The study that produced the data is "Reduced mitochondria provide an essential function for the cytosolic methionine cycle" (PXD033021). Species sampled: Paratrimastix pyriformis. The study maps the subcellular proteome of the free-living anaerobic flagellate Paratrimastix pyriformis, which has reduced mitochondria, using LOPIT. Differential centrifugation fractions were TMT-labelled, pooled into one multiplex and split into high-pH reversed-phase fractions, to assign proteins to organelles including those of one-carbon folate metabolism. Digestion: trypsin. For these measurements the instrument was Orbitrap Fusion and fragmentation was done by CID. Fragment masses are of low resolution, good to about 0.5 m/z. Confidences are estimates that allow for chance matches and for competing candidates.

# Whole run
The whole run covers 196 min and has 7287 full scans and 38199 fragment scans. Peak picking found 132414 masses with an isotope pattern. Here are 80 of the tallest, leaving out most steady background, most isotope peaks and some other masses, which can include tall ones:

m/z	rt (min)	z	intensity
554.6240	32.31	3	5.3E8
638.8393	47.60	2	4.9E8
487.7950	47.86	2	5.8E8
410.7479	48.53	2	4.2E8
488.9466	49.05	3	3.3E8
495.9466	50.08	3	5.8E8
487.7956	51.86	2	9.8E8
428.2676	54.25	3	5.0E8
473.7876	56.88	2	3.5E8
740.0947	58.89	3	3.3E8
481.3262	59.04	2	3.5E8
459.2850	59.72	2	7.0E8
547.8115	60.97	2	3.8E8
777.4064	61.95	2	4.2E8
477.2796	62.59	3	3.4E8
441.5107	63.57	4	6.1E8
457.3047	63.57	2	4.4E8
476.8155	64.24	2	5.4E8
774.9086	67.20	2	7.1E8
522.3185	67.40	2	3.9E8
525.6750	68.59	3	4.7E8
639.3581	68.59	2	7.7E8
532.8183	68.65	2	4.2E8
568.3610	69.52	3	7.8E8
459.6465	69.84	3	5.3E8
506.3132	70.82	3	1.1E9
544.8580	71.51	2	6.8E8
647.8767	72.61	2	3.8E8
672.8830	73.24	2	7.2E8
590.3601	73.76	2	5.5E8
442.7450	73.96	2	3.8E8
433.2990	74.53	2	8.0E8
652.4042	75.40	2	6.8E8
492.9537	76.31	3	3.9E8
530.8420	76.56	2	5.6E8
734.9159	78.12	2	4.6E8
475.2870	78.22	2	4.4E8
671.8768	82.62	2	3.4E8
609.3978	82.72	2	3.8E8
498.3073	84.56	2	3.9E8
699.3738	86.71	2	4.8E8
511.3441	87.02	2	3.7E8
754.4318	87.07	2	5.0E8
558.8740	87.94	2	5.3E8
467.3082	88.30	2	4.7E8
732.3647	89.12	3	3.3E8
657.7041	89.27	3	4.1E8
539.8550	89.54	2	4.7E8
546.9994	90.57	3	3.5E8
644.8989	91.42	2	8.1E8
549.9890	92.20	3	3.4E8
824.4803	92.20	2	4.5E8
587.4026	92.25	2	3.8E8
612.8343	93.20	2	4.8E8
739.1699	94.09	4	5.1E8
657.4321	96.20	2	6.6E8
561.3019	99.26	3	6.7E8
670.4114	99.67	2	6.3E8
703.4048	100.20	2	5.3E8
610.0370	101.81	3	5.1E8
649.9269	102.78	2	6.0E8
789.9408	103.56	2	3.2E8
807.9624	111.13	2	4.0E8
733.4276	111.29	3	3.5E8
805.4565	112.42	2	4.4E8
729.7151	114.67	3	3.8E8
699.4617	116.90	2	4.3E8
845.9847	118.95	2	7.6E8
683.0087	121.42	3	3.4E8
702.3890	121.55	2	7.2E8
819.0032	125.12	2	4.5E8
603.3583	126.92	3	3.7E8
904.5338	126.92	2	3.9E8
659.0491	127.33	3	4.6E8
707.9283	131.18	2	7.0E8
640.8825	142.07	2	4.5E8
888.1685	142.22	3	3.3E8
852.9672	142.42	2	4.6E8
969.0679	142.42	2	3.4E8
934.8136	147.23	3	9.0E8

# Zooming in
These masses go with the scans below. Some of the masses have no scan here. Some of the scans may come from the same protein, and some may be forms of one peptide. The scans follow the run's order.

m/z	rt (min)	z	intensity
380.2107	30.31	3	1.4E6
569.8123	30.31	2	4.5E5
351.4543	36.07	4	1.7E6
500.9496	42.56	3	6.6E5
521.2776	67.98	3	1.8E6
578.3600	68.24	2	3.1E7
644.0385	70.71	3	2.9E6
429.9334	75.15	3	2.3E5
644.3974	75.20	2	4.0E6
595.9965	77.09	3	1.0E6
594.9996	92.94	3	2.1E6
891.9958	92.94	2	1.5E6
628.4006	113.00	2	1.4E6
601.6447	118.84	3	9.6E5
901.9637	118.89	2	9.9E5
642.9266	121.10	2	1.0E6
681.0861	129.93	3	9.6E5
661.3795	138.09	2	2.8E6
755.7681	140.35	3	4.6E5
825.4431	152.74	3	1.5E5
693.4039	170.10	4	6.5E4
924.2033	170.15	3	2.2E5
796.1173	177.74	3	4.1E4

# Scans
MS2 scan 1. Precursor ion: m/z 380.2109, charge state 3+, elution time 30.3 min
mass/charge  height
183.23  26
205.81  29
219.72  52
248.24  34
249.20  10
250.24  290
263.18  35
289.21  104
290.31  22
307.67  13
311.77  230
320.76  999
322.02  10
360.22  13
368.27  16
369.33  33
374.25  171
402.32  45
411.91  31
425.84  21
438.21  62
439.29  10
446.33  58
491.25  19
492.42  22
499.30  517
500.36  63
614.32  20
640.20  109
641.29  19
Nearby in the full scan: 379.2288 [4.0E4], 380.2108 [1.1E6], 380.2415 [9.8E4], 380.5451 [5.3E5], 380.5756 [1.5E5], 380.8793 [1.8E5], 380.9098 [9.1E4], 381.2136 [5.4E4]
Best hit: [TMT6plex]-AHSDPIGGR 0.99
From: Apoptosis antagonizing transcription factor (PAPYR_9631, A0ABQ8U7U8)
Assigned peaks:
mz,ion
219.72,b2++
250.24,y5++
263.18,b3++
289.21,y3
311.77,b4-H2O++
320.76,b4++
369.33,b5++
374.25,parent-H2O+++
402.32,y4
425.84,b6++
438.21,b2
439.29,b2 M+1
499.30,y5
500.36,y5 M+1
614.32,y6
640.20,b4
641.29,b4 M+1

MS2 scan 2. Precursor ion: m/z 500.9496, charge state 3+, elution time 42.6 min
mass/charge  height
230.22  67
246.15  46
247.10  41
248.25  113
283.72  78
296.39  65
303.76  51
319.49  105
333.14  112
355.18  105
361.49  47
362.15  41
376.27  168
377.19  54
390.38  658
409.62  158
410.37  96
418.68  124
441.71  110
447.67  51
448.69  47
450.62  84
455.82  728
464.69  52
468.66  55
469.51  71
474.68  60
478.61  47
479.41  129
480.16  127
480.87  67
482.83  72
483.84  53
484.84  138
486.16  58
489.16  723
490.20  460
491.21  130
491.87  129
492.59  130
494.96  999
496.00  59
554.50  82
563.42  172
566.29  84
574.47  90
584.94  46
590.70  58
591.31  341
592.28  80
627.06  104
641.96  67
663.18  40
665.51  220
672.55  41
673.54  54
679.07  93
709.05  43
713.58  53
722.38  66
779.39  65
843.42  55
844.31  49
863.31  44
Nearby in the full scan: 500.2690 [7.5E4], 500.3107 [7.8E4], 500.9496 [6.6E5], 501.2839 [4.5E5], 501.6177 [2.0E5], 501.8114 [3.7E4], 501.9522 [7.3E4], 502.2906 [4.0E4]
Best hit: [TMT6plex]-HGAAVNMTNK[TMT6plex] 0.99
From: Ankyrin repeat (PAPYR_7737, A0ABQ8UHX5)
Assigned peaks:
mz,ion
248.25,b3++
333.14,b5++
376.27,y1
377.19,y1 M+1
390.38,b6++
418.68,y5++
455.82,b7++
563.42,b9++
566.29,b4
591.31,y3
592.28,y3 M+1
665.51,b5
722.38,y4
779.39,b6

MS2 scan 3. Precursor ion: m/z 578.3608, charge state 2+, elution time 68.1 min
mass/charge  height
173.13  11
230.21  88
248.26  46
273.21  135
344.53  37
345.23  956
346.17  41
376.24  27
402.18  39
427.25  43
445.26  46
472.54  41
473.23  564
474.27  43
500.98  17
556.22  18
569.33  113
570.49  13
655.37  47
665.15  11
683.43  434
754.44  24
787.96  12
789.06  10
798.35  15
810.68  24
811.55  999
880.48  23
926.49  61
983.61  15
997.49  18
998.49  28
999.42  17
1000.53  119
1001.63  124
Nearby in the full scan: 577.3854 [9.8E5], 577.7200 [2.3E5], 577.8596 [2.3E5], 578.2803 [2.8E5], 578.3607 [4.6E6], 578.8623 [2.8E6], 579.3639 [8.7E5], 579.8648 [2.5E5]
Best hit: [TMT6plex]-DAGLPPK[TMT6plex] 0.70; alternatively [TMT6plex]-DGALPPK[TMT6plex] 0.15
The order of two neighbouring residues is in doubt.
From: Dynein-1-beta heavy chain (PAPYR_7517, A0ABQ8UCW4), if the peptide is right
Assigned peaks (first sequence):
mz,ion
345.23,b1
376.24,y1
445.26,a3
473.23,b3 or y2
569.33,parent-H2O++
655.37,a5
683.43,y4
811.55,y6

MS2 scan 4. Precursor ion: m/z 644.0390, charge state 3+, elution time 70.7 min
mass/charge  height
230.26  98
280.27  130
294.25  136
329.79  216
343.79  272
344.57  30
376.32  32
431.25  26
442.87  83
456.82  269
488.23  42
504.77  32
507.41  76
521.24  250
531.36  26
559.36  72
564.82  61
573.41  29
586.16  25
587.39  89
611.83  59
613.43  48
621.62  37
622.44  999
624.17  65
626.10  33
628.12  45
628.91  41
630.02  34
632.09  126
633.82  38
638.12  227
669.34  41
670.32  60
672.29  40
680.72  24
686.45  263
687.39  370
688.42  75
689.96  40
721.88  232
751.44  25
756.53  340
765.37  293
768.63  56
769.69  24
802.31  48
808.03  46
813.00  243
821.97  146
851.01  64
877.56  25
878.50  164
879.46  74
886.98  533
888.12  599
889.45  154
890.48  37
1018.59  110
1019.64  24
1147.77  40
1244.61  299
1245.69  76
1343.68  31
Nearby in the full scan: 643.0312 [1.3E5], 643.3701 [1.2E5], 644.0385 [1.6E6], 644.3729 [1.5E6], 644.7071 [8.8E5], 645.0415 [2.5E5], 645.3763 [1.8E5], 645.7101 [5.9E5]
Best hit: [TMT6plex]-K[TMT6plex]VPEESDQASLLR 0.99
From: Aminopeptidase (PAPYR_6119, A0ABQ8UIX4)
Assigned peaks:
mz,ion
280.27,y5++
294.25,b1++
343.79,b2++
456.82,b4++
488.23,y4
521.24,b5++
559.36,y5
564.82,b6++
587.39,b1
622.44,b7++
638.12,parent-H2O+++
670.32,y6-NH3
672.29,y12++
686.45,b2 or b8++
687.39,y6
688.42,y6 M+1
721.88,b9++
756.53,b10-H2O++
765.37,b10++
802.31,y7
813.00,b11-H2O++
821.97,b11++
878.50,b12++
889.45,y8
890.48,y8 M+1
1018.59,y9
1019.64,y9 M+1
1244.61,y11
1245.69,y11 M+1
1343.68,y12

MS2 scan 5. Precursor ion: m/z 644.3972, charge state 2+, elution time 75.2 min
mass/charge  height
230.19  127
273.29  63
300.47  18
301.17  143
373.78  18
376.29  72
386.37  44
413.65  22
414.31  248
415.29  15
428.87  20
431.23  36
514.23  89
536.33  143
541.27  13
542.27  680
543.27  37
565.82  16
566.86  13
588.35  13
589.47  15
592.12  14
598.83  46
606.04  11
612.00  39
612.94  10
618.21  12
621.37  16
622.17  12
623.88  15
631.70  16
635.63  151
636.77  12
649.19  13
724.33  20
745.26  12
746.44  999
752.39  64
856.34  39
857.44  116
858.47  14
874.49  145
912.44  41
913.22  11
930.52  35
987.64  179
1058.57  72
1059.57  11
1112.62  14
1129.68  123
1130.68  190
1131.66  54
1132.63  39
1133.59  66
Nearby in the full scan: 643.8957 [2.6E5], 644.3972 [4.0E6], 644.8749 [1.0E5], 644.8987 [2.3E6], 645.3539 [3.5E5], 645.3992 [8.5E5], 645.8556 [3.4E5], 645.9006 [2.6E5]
Best hit: [TMT6plex]-ALQPIC[Carbamidomethyl]K[TMT6plex] 0.99
From: Proactivator polypeptide (PAPYR_4284, A0ABQ8UK23)
Assigned peaks:
mz,ion
273.29,a1
301.17,b1
376.29,y1
386.37,a2
414.31,b2
415.29,b2 M+1
514.23,a3
536.33,y2
542.27,b3
543.27,b3 M+1
635.63,parent-H2O++
746.44,y4
752.39,b5
857.44,y5-NH3
858.47,y5-NH3 M+1
874.49,y5
912.44,b6
987.64,y6

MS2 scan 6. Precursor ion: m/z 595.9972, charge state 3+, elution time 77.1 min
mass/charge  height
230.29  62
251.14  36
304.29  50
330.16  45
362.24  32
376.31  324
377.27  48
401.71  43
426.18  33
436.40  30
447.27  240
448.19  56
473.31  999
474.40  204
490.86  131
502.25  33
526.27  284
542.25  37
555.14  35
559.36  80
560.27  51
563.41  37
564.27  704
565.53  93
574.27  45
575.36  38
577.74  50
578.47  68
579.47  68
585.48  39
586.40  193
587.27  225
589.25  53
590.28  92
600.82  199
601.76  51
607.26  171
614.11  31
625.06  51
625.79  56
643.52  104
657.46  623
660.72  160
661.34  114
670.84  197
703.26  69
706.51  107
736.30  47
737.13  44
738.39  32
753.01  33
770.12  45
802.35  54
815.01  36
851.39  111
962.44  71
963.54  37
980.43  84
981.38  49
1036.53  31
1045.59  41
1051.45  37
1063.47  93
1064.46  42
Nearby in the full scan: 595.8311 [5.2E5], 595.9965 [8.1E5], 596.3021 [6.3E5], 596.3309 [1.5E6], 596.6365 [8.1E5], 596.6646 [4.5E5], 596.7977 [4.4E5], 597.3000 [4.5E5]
Best hit: [TMT6plex]-MVENVC[Carbamidomethyl]THLPK[TMT6plex] 0.99
From: Proactivator polypeptide (PAPYR_4284, A0ABQ8UK23)
Assigned peaks:
mz,ion
376.31,y1
377.27,y1 M+1
401.71,b5++
473.31,y2
474.40,y2 M+1
542.25,y7++
586.40,y3
589.25,b3
600.82,b8++
657.46,b9++
703.26,b4
802.35,b5
962.44,b6
963.54,b6 M+1
1063.47,b7
1064.46,b7 M+1

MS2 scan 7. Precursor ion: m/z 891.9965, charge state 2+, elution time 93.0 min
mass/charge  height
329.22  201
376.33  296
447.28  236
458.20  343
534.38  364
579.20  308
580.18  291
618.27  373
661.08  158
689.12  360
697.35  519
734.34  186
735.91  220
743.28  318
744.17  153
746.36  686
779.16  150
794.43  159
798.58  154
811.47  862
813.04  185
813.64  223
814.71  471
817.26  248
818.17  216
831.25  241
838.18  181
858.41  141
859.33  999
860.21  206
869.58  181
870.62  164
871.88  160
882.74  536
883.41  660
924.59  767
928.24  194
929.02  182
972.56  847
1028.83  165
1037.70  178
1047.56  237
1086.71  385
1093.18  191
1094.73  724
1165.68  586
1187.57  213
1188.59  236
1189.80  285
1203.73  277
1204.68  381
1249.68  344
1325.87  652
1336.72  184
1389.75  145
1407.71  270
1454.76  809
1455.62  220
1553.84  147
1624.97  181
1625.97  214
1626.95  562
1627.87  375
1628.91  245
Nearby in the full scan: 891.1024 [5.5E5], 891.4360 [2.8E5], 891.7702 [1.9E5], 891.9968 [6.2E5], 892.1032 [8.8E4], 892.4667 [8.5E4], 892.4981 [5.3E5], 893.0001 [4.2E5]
Best hit: [TMT6plex]-VEC[Carbamidomethyl]AGIINYSAK[TMT6plex] 0.99
From: Uncharacterized protein (PAPYR_7965, A0ABQ8UBT2)
Assigned peaks:
mz,ion
329.22,b1
376.33,y1
447.28,y2
458.20,b2
534.38,y3
618.27,b3
697.35,y4
746.36,b5
794.43,y5-NH3
811.47,y5
859.33,b6
860.21,b6 M+1
883.41,parent-H2O++
924.59,y6
972.56,b7
1037.70,y7
1086.71,b8
1094.73,y8
1165.68,y9
1249.68,b9
1325.87,y10
1336.72,b10
1389.75,b11-H2O
1407.71,b11
1454.76,y11
1455.62,y11 M+1

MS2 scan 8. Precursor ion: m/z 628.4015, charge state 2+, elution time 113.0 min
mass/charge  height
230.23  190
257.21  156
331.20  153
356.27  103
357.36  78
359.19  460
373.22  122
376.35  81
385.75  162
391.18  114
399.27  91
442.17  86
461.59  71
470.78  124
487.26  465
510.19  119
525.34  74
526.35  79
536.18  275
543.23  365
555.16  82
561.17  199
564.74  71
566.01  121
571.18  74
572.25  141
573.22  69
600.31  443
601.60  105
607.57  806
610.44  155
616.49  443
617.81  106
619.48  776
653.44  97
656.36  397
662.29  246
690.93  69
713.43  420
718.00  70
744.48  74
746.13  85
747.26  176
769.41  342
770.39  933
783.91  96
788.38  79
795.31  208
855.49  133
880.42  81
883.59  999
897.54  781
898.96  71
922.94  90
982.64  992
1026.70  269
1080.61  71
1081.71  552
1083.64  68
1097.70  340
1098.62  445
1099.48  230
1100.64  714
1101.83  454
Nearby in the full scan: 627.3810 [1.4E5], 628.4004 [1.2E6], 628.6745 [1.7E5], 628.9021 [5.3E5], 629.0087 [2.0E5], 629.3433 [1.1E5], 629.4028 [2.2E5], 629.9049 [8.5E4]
Best hit: [TMT6plex]-EQLLGLVVR 0.99
From: Dynein-1-beta heavy chain (PAPYR_7517, A0ABQ8UCW4)
Assigned peaks:
mz,ion
257.21,y2-NH3
331.20,a1
356.27,y3-NH3
359.19,b1
373.22,y3
487.26,b2
525.34,y5-H2O
526.35,y5-NH3
543.23,y5
572.25,a3
600.31,b3
619.48,parent-H2O++
656.36,y6
713.43,b4
769.41,y7
770.39,b5
855.49,a6
883.59,b6
897.54,y8
982.64,b7
1081.71,b8

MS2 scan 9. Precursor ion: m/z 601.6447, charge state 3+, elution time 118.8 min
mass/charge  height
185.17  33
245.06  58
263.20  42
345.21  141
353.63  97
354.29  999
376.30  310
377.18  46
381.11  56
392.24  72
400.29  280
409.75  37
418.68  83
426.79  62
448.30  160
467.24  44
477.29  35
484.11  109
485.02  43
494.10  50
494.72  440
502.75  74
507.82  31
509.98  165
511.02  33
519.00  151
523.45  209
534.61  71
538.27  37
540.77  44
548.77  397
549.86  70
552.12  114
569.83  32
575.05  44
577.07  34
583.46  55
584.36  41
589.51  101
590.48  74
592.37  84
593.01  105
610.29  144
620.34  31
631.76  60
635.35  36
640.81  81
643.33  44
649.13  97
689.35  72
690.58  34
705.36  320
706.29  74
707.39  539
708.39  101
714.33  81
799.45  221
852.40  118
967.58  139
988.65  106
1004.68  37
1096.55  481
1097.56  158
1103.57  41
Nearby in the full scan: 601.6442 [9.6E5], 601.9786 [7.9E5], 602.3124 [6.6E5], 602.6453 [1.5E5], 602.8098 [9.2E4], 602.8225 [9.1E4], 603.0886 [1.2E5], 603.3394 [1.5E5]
Best hit: [TMT6plex]-AFPC[Carbamidomethyl]FDEPSFK[TMT6plex] 0.99
From: Aminopeptidase (PAPYR_6119, A0ABQ8UIX4)
Assigned peaks:
mz,ion
354.29,y4++
376.30,y1
377.18,y1 M+1
409.75,y5-H2O++
418.68,y5++
426.79,b5++
448.30,b2
467.24,y6-H2O++
484.11,b6++
523.45,y2
548.77,b7++
592.37,y3-H2O
610.29,y3
640.81,b9++
689.35,y4-H2O
705.36,b4
706.29,b4 M+1
707.39,y4
708.39,y4 M+1
714.33,b10++
852.40,b5
967.58,b6
1096.55,b7
1097.56,b7 M+1

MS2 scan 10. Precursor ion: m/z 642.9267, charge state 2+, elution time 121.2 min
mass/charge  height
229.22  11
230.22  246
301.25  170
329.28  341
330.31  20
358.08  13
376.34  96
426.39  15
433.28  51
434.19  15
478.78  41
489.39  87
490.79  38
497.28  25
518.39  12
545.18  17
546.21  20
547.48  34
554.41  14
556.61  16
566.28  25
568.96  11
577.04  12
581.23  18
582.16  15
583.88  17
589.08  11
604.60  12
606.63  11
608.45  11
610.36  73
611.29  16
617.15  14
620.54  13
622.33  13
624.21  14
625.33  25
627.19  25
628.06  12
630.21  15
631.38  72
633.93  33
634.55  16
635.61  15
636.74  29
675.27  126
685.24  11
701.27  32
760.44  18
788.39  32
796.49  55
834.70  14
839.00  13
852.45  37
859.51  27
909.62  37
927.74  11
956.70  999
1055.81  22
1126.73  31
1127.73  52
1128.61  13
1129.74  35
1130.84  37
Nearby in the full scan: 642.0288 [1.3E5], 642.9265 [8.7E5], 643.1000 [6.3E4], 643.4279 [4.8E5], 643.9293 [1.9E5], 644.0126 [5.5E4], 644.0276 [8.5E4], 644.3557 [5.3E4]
Best hit: [TMT6plex]-VPALWLK[TMT6plex] 0.99
From: Dynein-1-beta heavy chain (PAPYR_7517, A0ABQ8UCW4)
Assigned peaks:
mz,ion
301.25,a1
329.28,b1
376.34,y1
478.78,y6++
489.39,y2
497.28,b3
610.36,b4
611.29,b4 M+1
633.93,parent-H2O++
675.27,y3
788.39,y4
796.49,b5
859.51,y5
909.62,b6
956.70,y6

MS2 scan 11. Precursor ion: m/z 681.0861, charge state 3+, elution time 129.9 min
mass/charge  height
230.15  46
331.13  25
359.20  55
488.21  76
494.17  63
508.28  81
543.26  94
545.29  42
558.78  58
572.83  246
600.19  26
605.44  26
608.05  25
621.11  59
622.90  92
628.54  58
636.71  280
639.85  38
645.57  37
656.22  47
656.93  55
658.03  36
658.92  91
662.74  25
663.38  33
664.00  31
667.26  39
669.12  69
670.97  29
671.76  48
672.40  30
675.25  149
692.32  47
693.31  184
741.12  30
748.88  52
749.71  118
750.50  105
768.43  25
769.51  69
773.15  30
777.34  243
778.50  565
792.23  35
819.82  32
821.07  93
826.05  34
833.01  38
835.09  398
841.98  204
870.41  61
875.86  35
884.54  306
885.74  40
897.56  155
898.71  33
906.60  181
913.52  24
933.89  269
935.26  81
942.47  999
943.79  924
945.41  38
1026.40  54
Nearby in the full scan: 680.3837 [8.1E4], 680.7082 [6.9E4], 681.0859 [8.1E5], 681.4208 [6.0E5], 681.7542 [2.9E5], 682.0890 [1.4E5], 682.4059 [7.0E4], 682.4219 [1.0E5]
Against scan 8, the neutral mass is about 785.45 Da heavier. Recurring here: scan 8's b1, y5, y7 and y8.
Best hit: [TMT6plex]-EEGLK[TMT6plex]EQLLGLVVR 0.99
From: Dynein-1-beta heavy chain (PAPYR_7517, A0ABQ8UCW4)
Assigned peaks:
mz,ion
331.13,a1
359.20,b1
488.21,b2
508.28,b5++
543.26,y5
545.29,b3
572.83,b6++
636.71,b7++
675.25,parent-H2O+++
693.31,b8++
769.51,y7
777.34,y12++
778.50,b10++
835.09,b11++
841.98,y13++
884.54,b12++
897.56,y8
898.71,y8 M+1
933.89,b13++

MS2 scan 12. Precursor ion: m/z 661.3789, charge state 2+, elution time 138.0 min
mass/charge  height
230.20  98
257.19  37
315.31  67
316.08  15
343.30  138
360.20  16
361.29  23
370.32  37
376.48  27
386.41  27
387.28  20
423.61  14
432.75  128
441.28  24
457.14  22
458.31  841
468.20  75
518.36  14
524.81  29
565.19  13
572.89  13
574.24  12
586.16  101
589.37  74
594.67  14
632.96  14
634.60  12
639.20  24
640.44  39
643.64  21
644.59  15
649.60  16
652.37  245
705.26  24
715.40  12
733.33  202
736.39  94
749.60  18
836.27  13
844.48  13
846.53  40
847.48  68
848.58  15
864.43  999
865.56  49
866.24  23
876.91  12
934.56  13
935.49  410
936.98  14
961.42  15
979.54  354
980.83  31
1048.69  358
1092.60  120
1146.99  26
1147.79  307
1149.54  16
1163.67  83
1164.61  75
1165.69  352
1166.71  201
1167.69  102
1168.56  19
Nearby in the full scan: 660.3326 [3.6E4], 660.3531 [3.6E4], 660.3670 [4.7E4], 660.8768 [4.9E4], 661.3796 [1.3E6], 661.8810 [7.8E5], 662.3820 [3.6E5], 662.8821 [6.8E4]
Best hit: [TMT6plex]-LDQFMALVR 0.99
From: Uncharacterized protein (PAPYR_7965, A0ABQ8UBT2)
Assigned peaks:
mz,ion
257.19,y2-NH3
315.31,a1
343.30,b1
370.32,y3-NH3
387.28,y3
432.75,y7++
458.31,y4 or b2
586.16,b3
589.37,y5
652.37,parent-H2O++
733.33,b4
736.39,y6
864.43,y7
865.56,y7 M+1
935.49,b6
979.54,y8
1048.69,b7
1147.79,b8

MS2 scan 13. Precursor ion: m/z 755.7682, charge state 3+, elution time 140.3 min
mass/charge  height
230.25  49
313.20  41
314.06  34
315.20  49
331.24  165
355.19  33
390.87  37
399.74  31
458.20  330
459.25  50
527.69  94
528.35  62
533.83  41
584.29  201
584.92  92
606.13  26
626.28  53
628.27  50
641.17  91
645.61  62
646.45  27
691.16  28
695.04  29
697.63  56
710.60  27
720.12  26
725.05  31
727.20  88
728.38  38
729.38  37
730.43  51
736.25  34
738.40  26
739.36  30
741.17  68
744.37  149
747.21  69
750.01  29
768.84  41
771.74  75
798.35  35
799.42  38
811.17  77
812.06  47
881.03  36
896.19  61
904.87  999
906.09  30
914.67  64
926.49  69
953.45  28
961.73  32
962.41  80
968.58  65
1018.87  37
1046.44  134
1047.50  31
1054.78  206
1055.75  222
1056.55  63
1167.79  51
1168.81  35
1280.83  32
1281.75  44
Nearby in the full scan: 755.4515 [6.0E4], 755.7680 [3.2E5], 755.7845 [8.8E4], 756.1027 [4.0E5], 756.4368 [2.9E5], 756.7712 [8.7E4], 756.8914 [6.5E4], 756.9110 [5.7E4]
Best hit: [TMT6plex]-IDPATAQQLLLQVAGADRR 0.99
From: Uncharacterized protein (PAPYR_4211, A0ABQ8UQ28)
Assigned peaks:
mz,ion
313.20,y2-H2O
315.20,a1
331.24,y2
458.20,b2
459.25,b2 M+1
527.69,b8++
584.29,b9++
626.28,b4
628.27,y6-NH3
641.17,b10++
727.20,b5 or y7-NH3
744.37,y7
798.35,b6
904.87,y17++
926.49,b7
1046.44,b18++
1054.78,b8
1167.79,b9
1168.81,b9 M+1
1280.83,b10

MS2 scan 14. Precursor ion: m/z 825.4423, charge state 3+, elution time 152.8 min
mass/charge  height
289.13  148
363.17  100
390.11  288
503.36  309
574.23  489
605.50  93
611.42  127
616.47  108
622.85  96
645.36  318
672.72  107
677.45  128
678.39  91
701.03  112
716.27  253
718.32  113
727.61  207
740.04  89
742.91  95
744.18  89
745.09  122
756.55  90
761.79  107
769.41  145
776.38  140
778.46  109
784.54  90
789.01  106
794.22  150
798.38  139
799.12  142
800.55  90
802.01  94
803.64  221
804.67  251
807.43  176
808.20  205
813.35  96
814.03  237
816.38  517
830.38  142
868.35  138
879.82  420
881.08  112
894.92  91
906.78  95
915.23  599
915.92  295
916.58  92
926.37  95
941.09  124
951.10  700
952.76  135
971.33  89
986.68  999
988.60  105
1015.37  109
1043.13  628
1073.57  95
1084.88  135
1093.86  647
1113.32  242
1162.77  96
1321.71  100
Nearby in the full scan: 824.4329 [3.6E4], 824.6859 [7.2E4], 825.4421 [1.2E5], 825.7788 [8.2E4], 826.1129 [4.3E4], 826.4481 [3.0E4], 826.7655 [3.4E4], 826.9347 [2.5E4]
Best hit: [TMT6plex]-ALAGQVVM[Oxidation]SGELEEVAAALTGGR 0.90
From: Dynein-1-beta heavy chain (PAPYR_7517, A0ABQ8UCW4)
Assigned peaks:
mz,ion
289.13,y3
390.11,y4
503.36,y5
574.23,y6
645.36,y7
716.27,y8
769.41,b6
798.38,y9-NH3
830.38,b14++
879.82,b15++
915.23,b16++
951.10,b17++
986.68,b18++
1043.13,b19++
1073.57,y11
1093.86,b20++

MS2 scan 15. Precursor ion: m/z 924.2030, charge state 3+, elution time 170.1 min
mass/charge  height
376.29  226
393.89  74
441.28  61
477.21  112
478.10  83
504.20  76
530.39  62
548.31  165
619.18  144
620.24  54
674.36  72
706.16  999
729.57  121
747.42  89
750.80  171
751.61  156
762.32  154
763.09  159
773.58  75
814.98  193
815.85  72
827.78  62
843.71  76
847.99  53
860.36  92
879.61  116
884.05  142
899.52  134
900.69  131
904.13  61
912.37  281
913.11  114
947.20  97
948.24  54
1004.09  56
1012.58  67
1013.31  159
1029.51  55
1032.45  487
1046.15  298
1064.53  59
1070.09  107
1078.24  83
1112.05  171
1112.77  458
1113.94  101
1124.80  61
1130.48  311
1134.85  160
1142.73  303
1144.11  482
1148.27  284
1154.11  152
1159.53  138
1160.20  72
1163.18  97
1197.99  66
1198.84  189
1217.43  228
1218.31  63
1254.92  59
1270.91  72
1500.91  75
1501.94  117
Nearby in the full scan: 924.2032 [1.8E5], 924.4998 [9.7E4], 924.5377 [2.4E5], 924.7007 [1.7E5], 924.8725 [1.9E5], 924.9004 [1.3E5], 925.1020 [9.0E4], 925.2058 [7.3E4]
Best hit: [TMT6plex]-LWLSSTPQPNFPISILQAATK[TMT6plex] 0.99
From: Dynein-1-beta heavy chain (PAPYR_7517, A0ABQ8UCW4)
Assigned peaks:
mz,ion
376.29,y1
477.21,y2
530.39,y3-H2O
548.31,y3
619.18,y4
620.24,y4 M+1
729.57,b4
747.42,y5
750.80,b11++
814.98,y13++
860.36,y6
899.52,b14++ or b6-H2O
947.20,b15-H2O++
1112.05,b18++
1142.73,b8
1270.91,y10
1500.91,b11

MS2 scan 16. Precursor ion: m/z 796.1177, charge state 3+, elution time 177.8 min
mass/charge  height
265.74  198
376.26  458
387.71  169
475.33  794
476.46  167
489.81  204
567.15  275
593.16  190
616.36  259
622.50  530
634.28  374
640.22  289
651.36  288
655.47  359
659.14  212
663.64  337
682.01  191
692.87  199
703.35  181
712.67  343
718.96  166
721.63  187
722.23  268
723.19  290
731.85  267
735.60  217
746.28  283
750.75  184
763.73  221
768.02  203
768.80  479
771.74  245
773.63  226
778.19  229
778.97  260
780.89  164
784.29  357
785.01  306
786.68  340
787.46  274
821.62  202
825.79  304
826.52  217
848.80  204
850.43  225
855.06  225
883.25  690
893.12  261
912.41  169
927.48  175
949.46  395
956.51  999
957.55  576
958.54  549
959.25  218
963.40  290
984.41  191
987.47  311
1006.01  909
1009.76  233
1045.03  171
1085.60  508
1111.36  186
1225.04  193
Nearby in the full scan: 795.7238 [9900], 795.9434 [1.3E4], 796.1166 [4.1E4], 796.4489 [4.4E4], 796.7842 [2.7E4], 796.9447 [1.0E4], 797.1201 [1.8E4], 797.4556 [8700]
Best hit: [TMT6plex]-SFIDEYTPQLIDLFVK[TMT6plex] 0.99
From: Proactivator polypeptide (PAPYR_4284, A0ABQ8UK23)
Assigned peaks:
mz,ion
376.26,y1
475.33,y2
476.46,y2 M+1
622.50,y3
651.36,y9++
703.35,b10-H2O++
712.67,b10++
735.60,y4
768.80,b11++
826.52,b12++
850.43,y5
883.25,b13++
956.51,b14++
963.40,y6
984.41,b6
1006.01,b15++
1085.60,b7

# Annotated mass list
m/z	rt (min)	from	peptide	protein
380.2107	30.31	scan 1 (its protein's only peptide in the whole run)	[TMT6plex]-AHSDPIGGR	Apoptosis antagonizing transcription factor (A0ABQ8U7U8) (rests on one peptide)
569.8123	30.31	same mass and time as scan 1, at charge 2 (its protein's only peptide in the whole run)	[TMT6plex]-AHSDPIGGR	Apoptosis antagonizing transcription factor (A0ABQ8U7U8) (rests on one peptide)
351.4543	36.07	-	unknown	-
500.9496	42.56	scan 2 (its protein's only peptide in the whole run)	[TMT6plex]-HGAAVNMTNK[TMT6plex]	Ankyrin repeat (A0ABQ8UHX5) (rests on one peptide)
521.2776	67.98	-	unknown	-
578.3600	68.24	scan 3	[TMT6plex]-DAGLPPK[TMT6plex] (uncertain)	Dynein-1-beta heavy chain (A0ABQ8UCW4), if the peptide is right
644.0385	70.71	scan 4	[TMT6plex]-K[TMT6plex]VPEESDQASLLR	Aminopeptidase (A0ABQ8UIX4)
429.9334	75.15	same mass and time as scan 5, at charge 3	[TMT6plex]-ALQPIC[Carbamidomethyl]K[TMT6plex]	Proactivator polypeptide (A0ABQ8UK23)
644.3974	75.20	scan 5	[TMT6plex]-ALQPIC[Carbamidomethyl]K[TMT6plex]	Proactivator polypeptide (A0ABQ8UK23)
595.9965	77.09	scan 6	[TMT6plex]-MVENVC[Carbamidomethyl]THLPK[TMT6plex]	Proactivator polypeptide (A0ABQ8UK23)
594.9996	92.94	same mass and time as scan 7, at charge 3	[TMT6plex]-VEC[Carbamidomethyl]AGIINYSAK[TMT6plex]	Uncharacterized protein (A0ABQ8UBT2)
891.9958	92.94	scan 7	[TMT6plex]-VEC[Carbamidomethyl]AGIINYSAK[TMT6plex]	Uncharacterized protein (A0ABQ8UBT2)
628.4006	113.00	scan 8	[TMT6plex]-EQLLGLVVR	Dynein-1-beta heavy chain (A0ABQ8UCW4)
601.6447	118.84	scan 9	[TMT6plex]-AFPC[Carbamidomethyl]FDEPSFK[TMT6plex]	Aminopeptidase (A0ABQ8UIX4)
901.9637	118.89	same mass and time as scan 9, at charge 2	[TMT6plex]-AFPC[Carbamidomethyl]FDEPSFK[TMT6plex]	Aminopeptidase (A0ABQ8UIX4)
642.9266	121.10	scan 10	[TMT6plex]-VPALWLK[TMT6plex]	Dynein-1-beta heavy chain (A0ABQ8UCW4)
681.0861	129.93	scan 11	[TMT6plex]-EEGLK[TMT6plex]EQLLGLVVR	Dynein-1-beta heavy chain (A0ABQ8UCW4)
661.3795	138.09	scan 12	[TMT6plex]-LDQFMALVR	Uncharacterized protein (A0ABQ8UBT2)
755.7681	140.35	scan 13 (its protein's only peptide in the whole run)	[TMT6plex]-IDPATAQQLLLQVAGADRR	Uncharacterized protein (A0ABQ8UQ28) (rests on one peptide)
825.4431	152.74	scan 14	[TMT6plex]-ALAGQVVM[Oxidation]SGELEEVAAALTGGR	Dynein-1-beta heavy chain (A0ABQ8UCW4)
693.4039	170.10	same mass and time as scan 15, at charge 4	[TMT6plex]-LWLSSTPQPNFPISILQAATK[TMT6plex]	Dynein-1-beta heavy chain (A0ABQ8UCW4)
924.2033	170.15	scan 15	[TMT6plex]-LWLSSTPQPNFPISILQAATK[TMT6plex]	Dynein-1-beta heavy chain (A0ABQ8UCW4)
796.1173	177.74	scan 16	[TMT6plex]-SFIDEYTPQLIDLFVK[TMT6plex]	Proactivator polypeptide (A0ABQ8UK23)

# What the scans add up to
- Scans 4 and 9: 2 peptides of Aminopeptidase (PAPYR_6119, A0ABQ8UIX4). These scans cover residues 155-165 and 777-789 of its 973 residues.
- Scans 5, 6 and 16: 3 peptides of Proactivator polypeptide (PAPYR_4284, A0ABQ8UK23). These scans cover residues 89-111 and 252-262 of its 754 residues.
- Scans 7 and 12: 2 peptides of Uncharacterized protein (PAPYR_7965, A0ABQ8UBT2). These scans cover residues 155-166 and 221-229 of its 282 residues.
- Scans 8, 10, 11, 14 and 15: 5 peptides of Dynein-1-beta heavy chain (PAPYR_7517, A0ABQ8UCW4). These scans cover residues 107-120, 529-549 and 822-851 of its 1044 residues. Scan 3 may belong here too.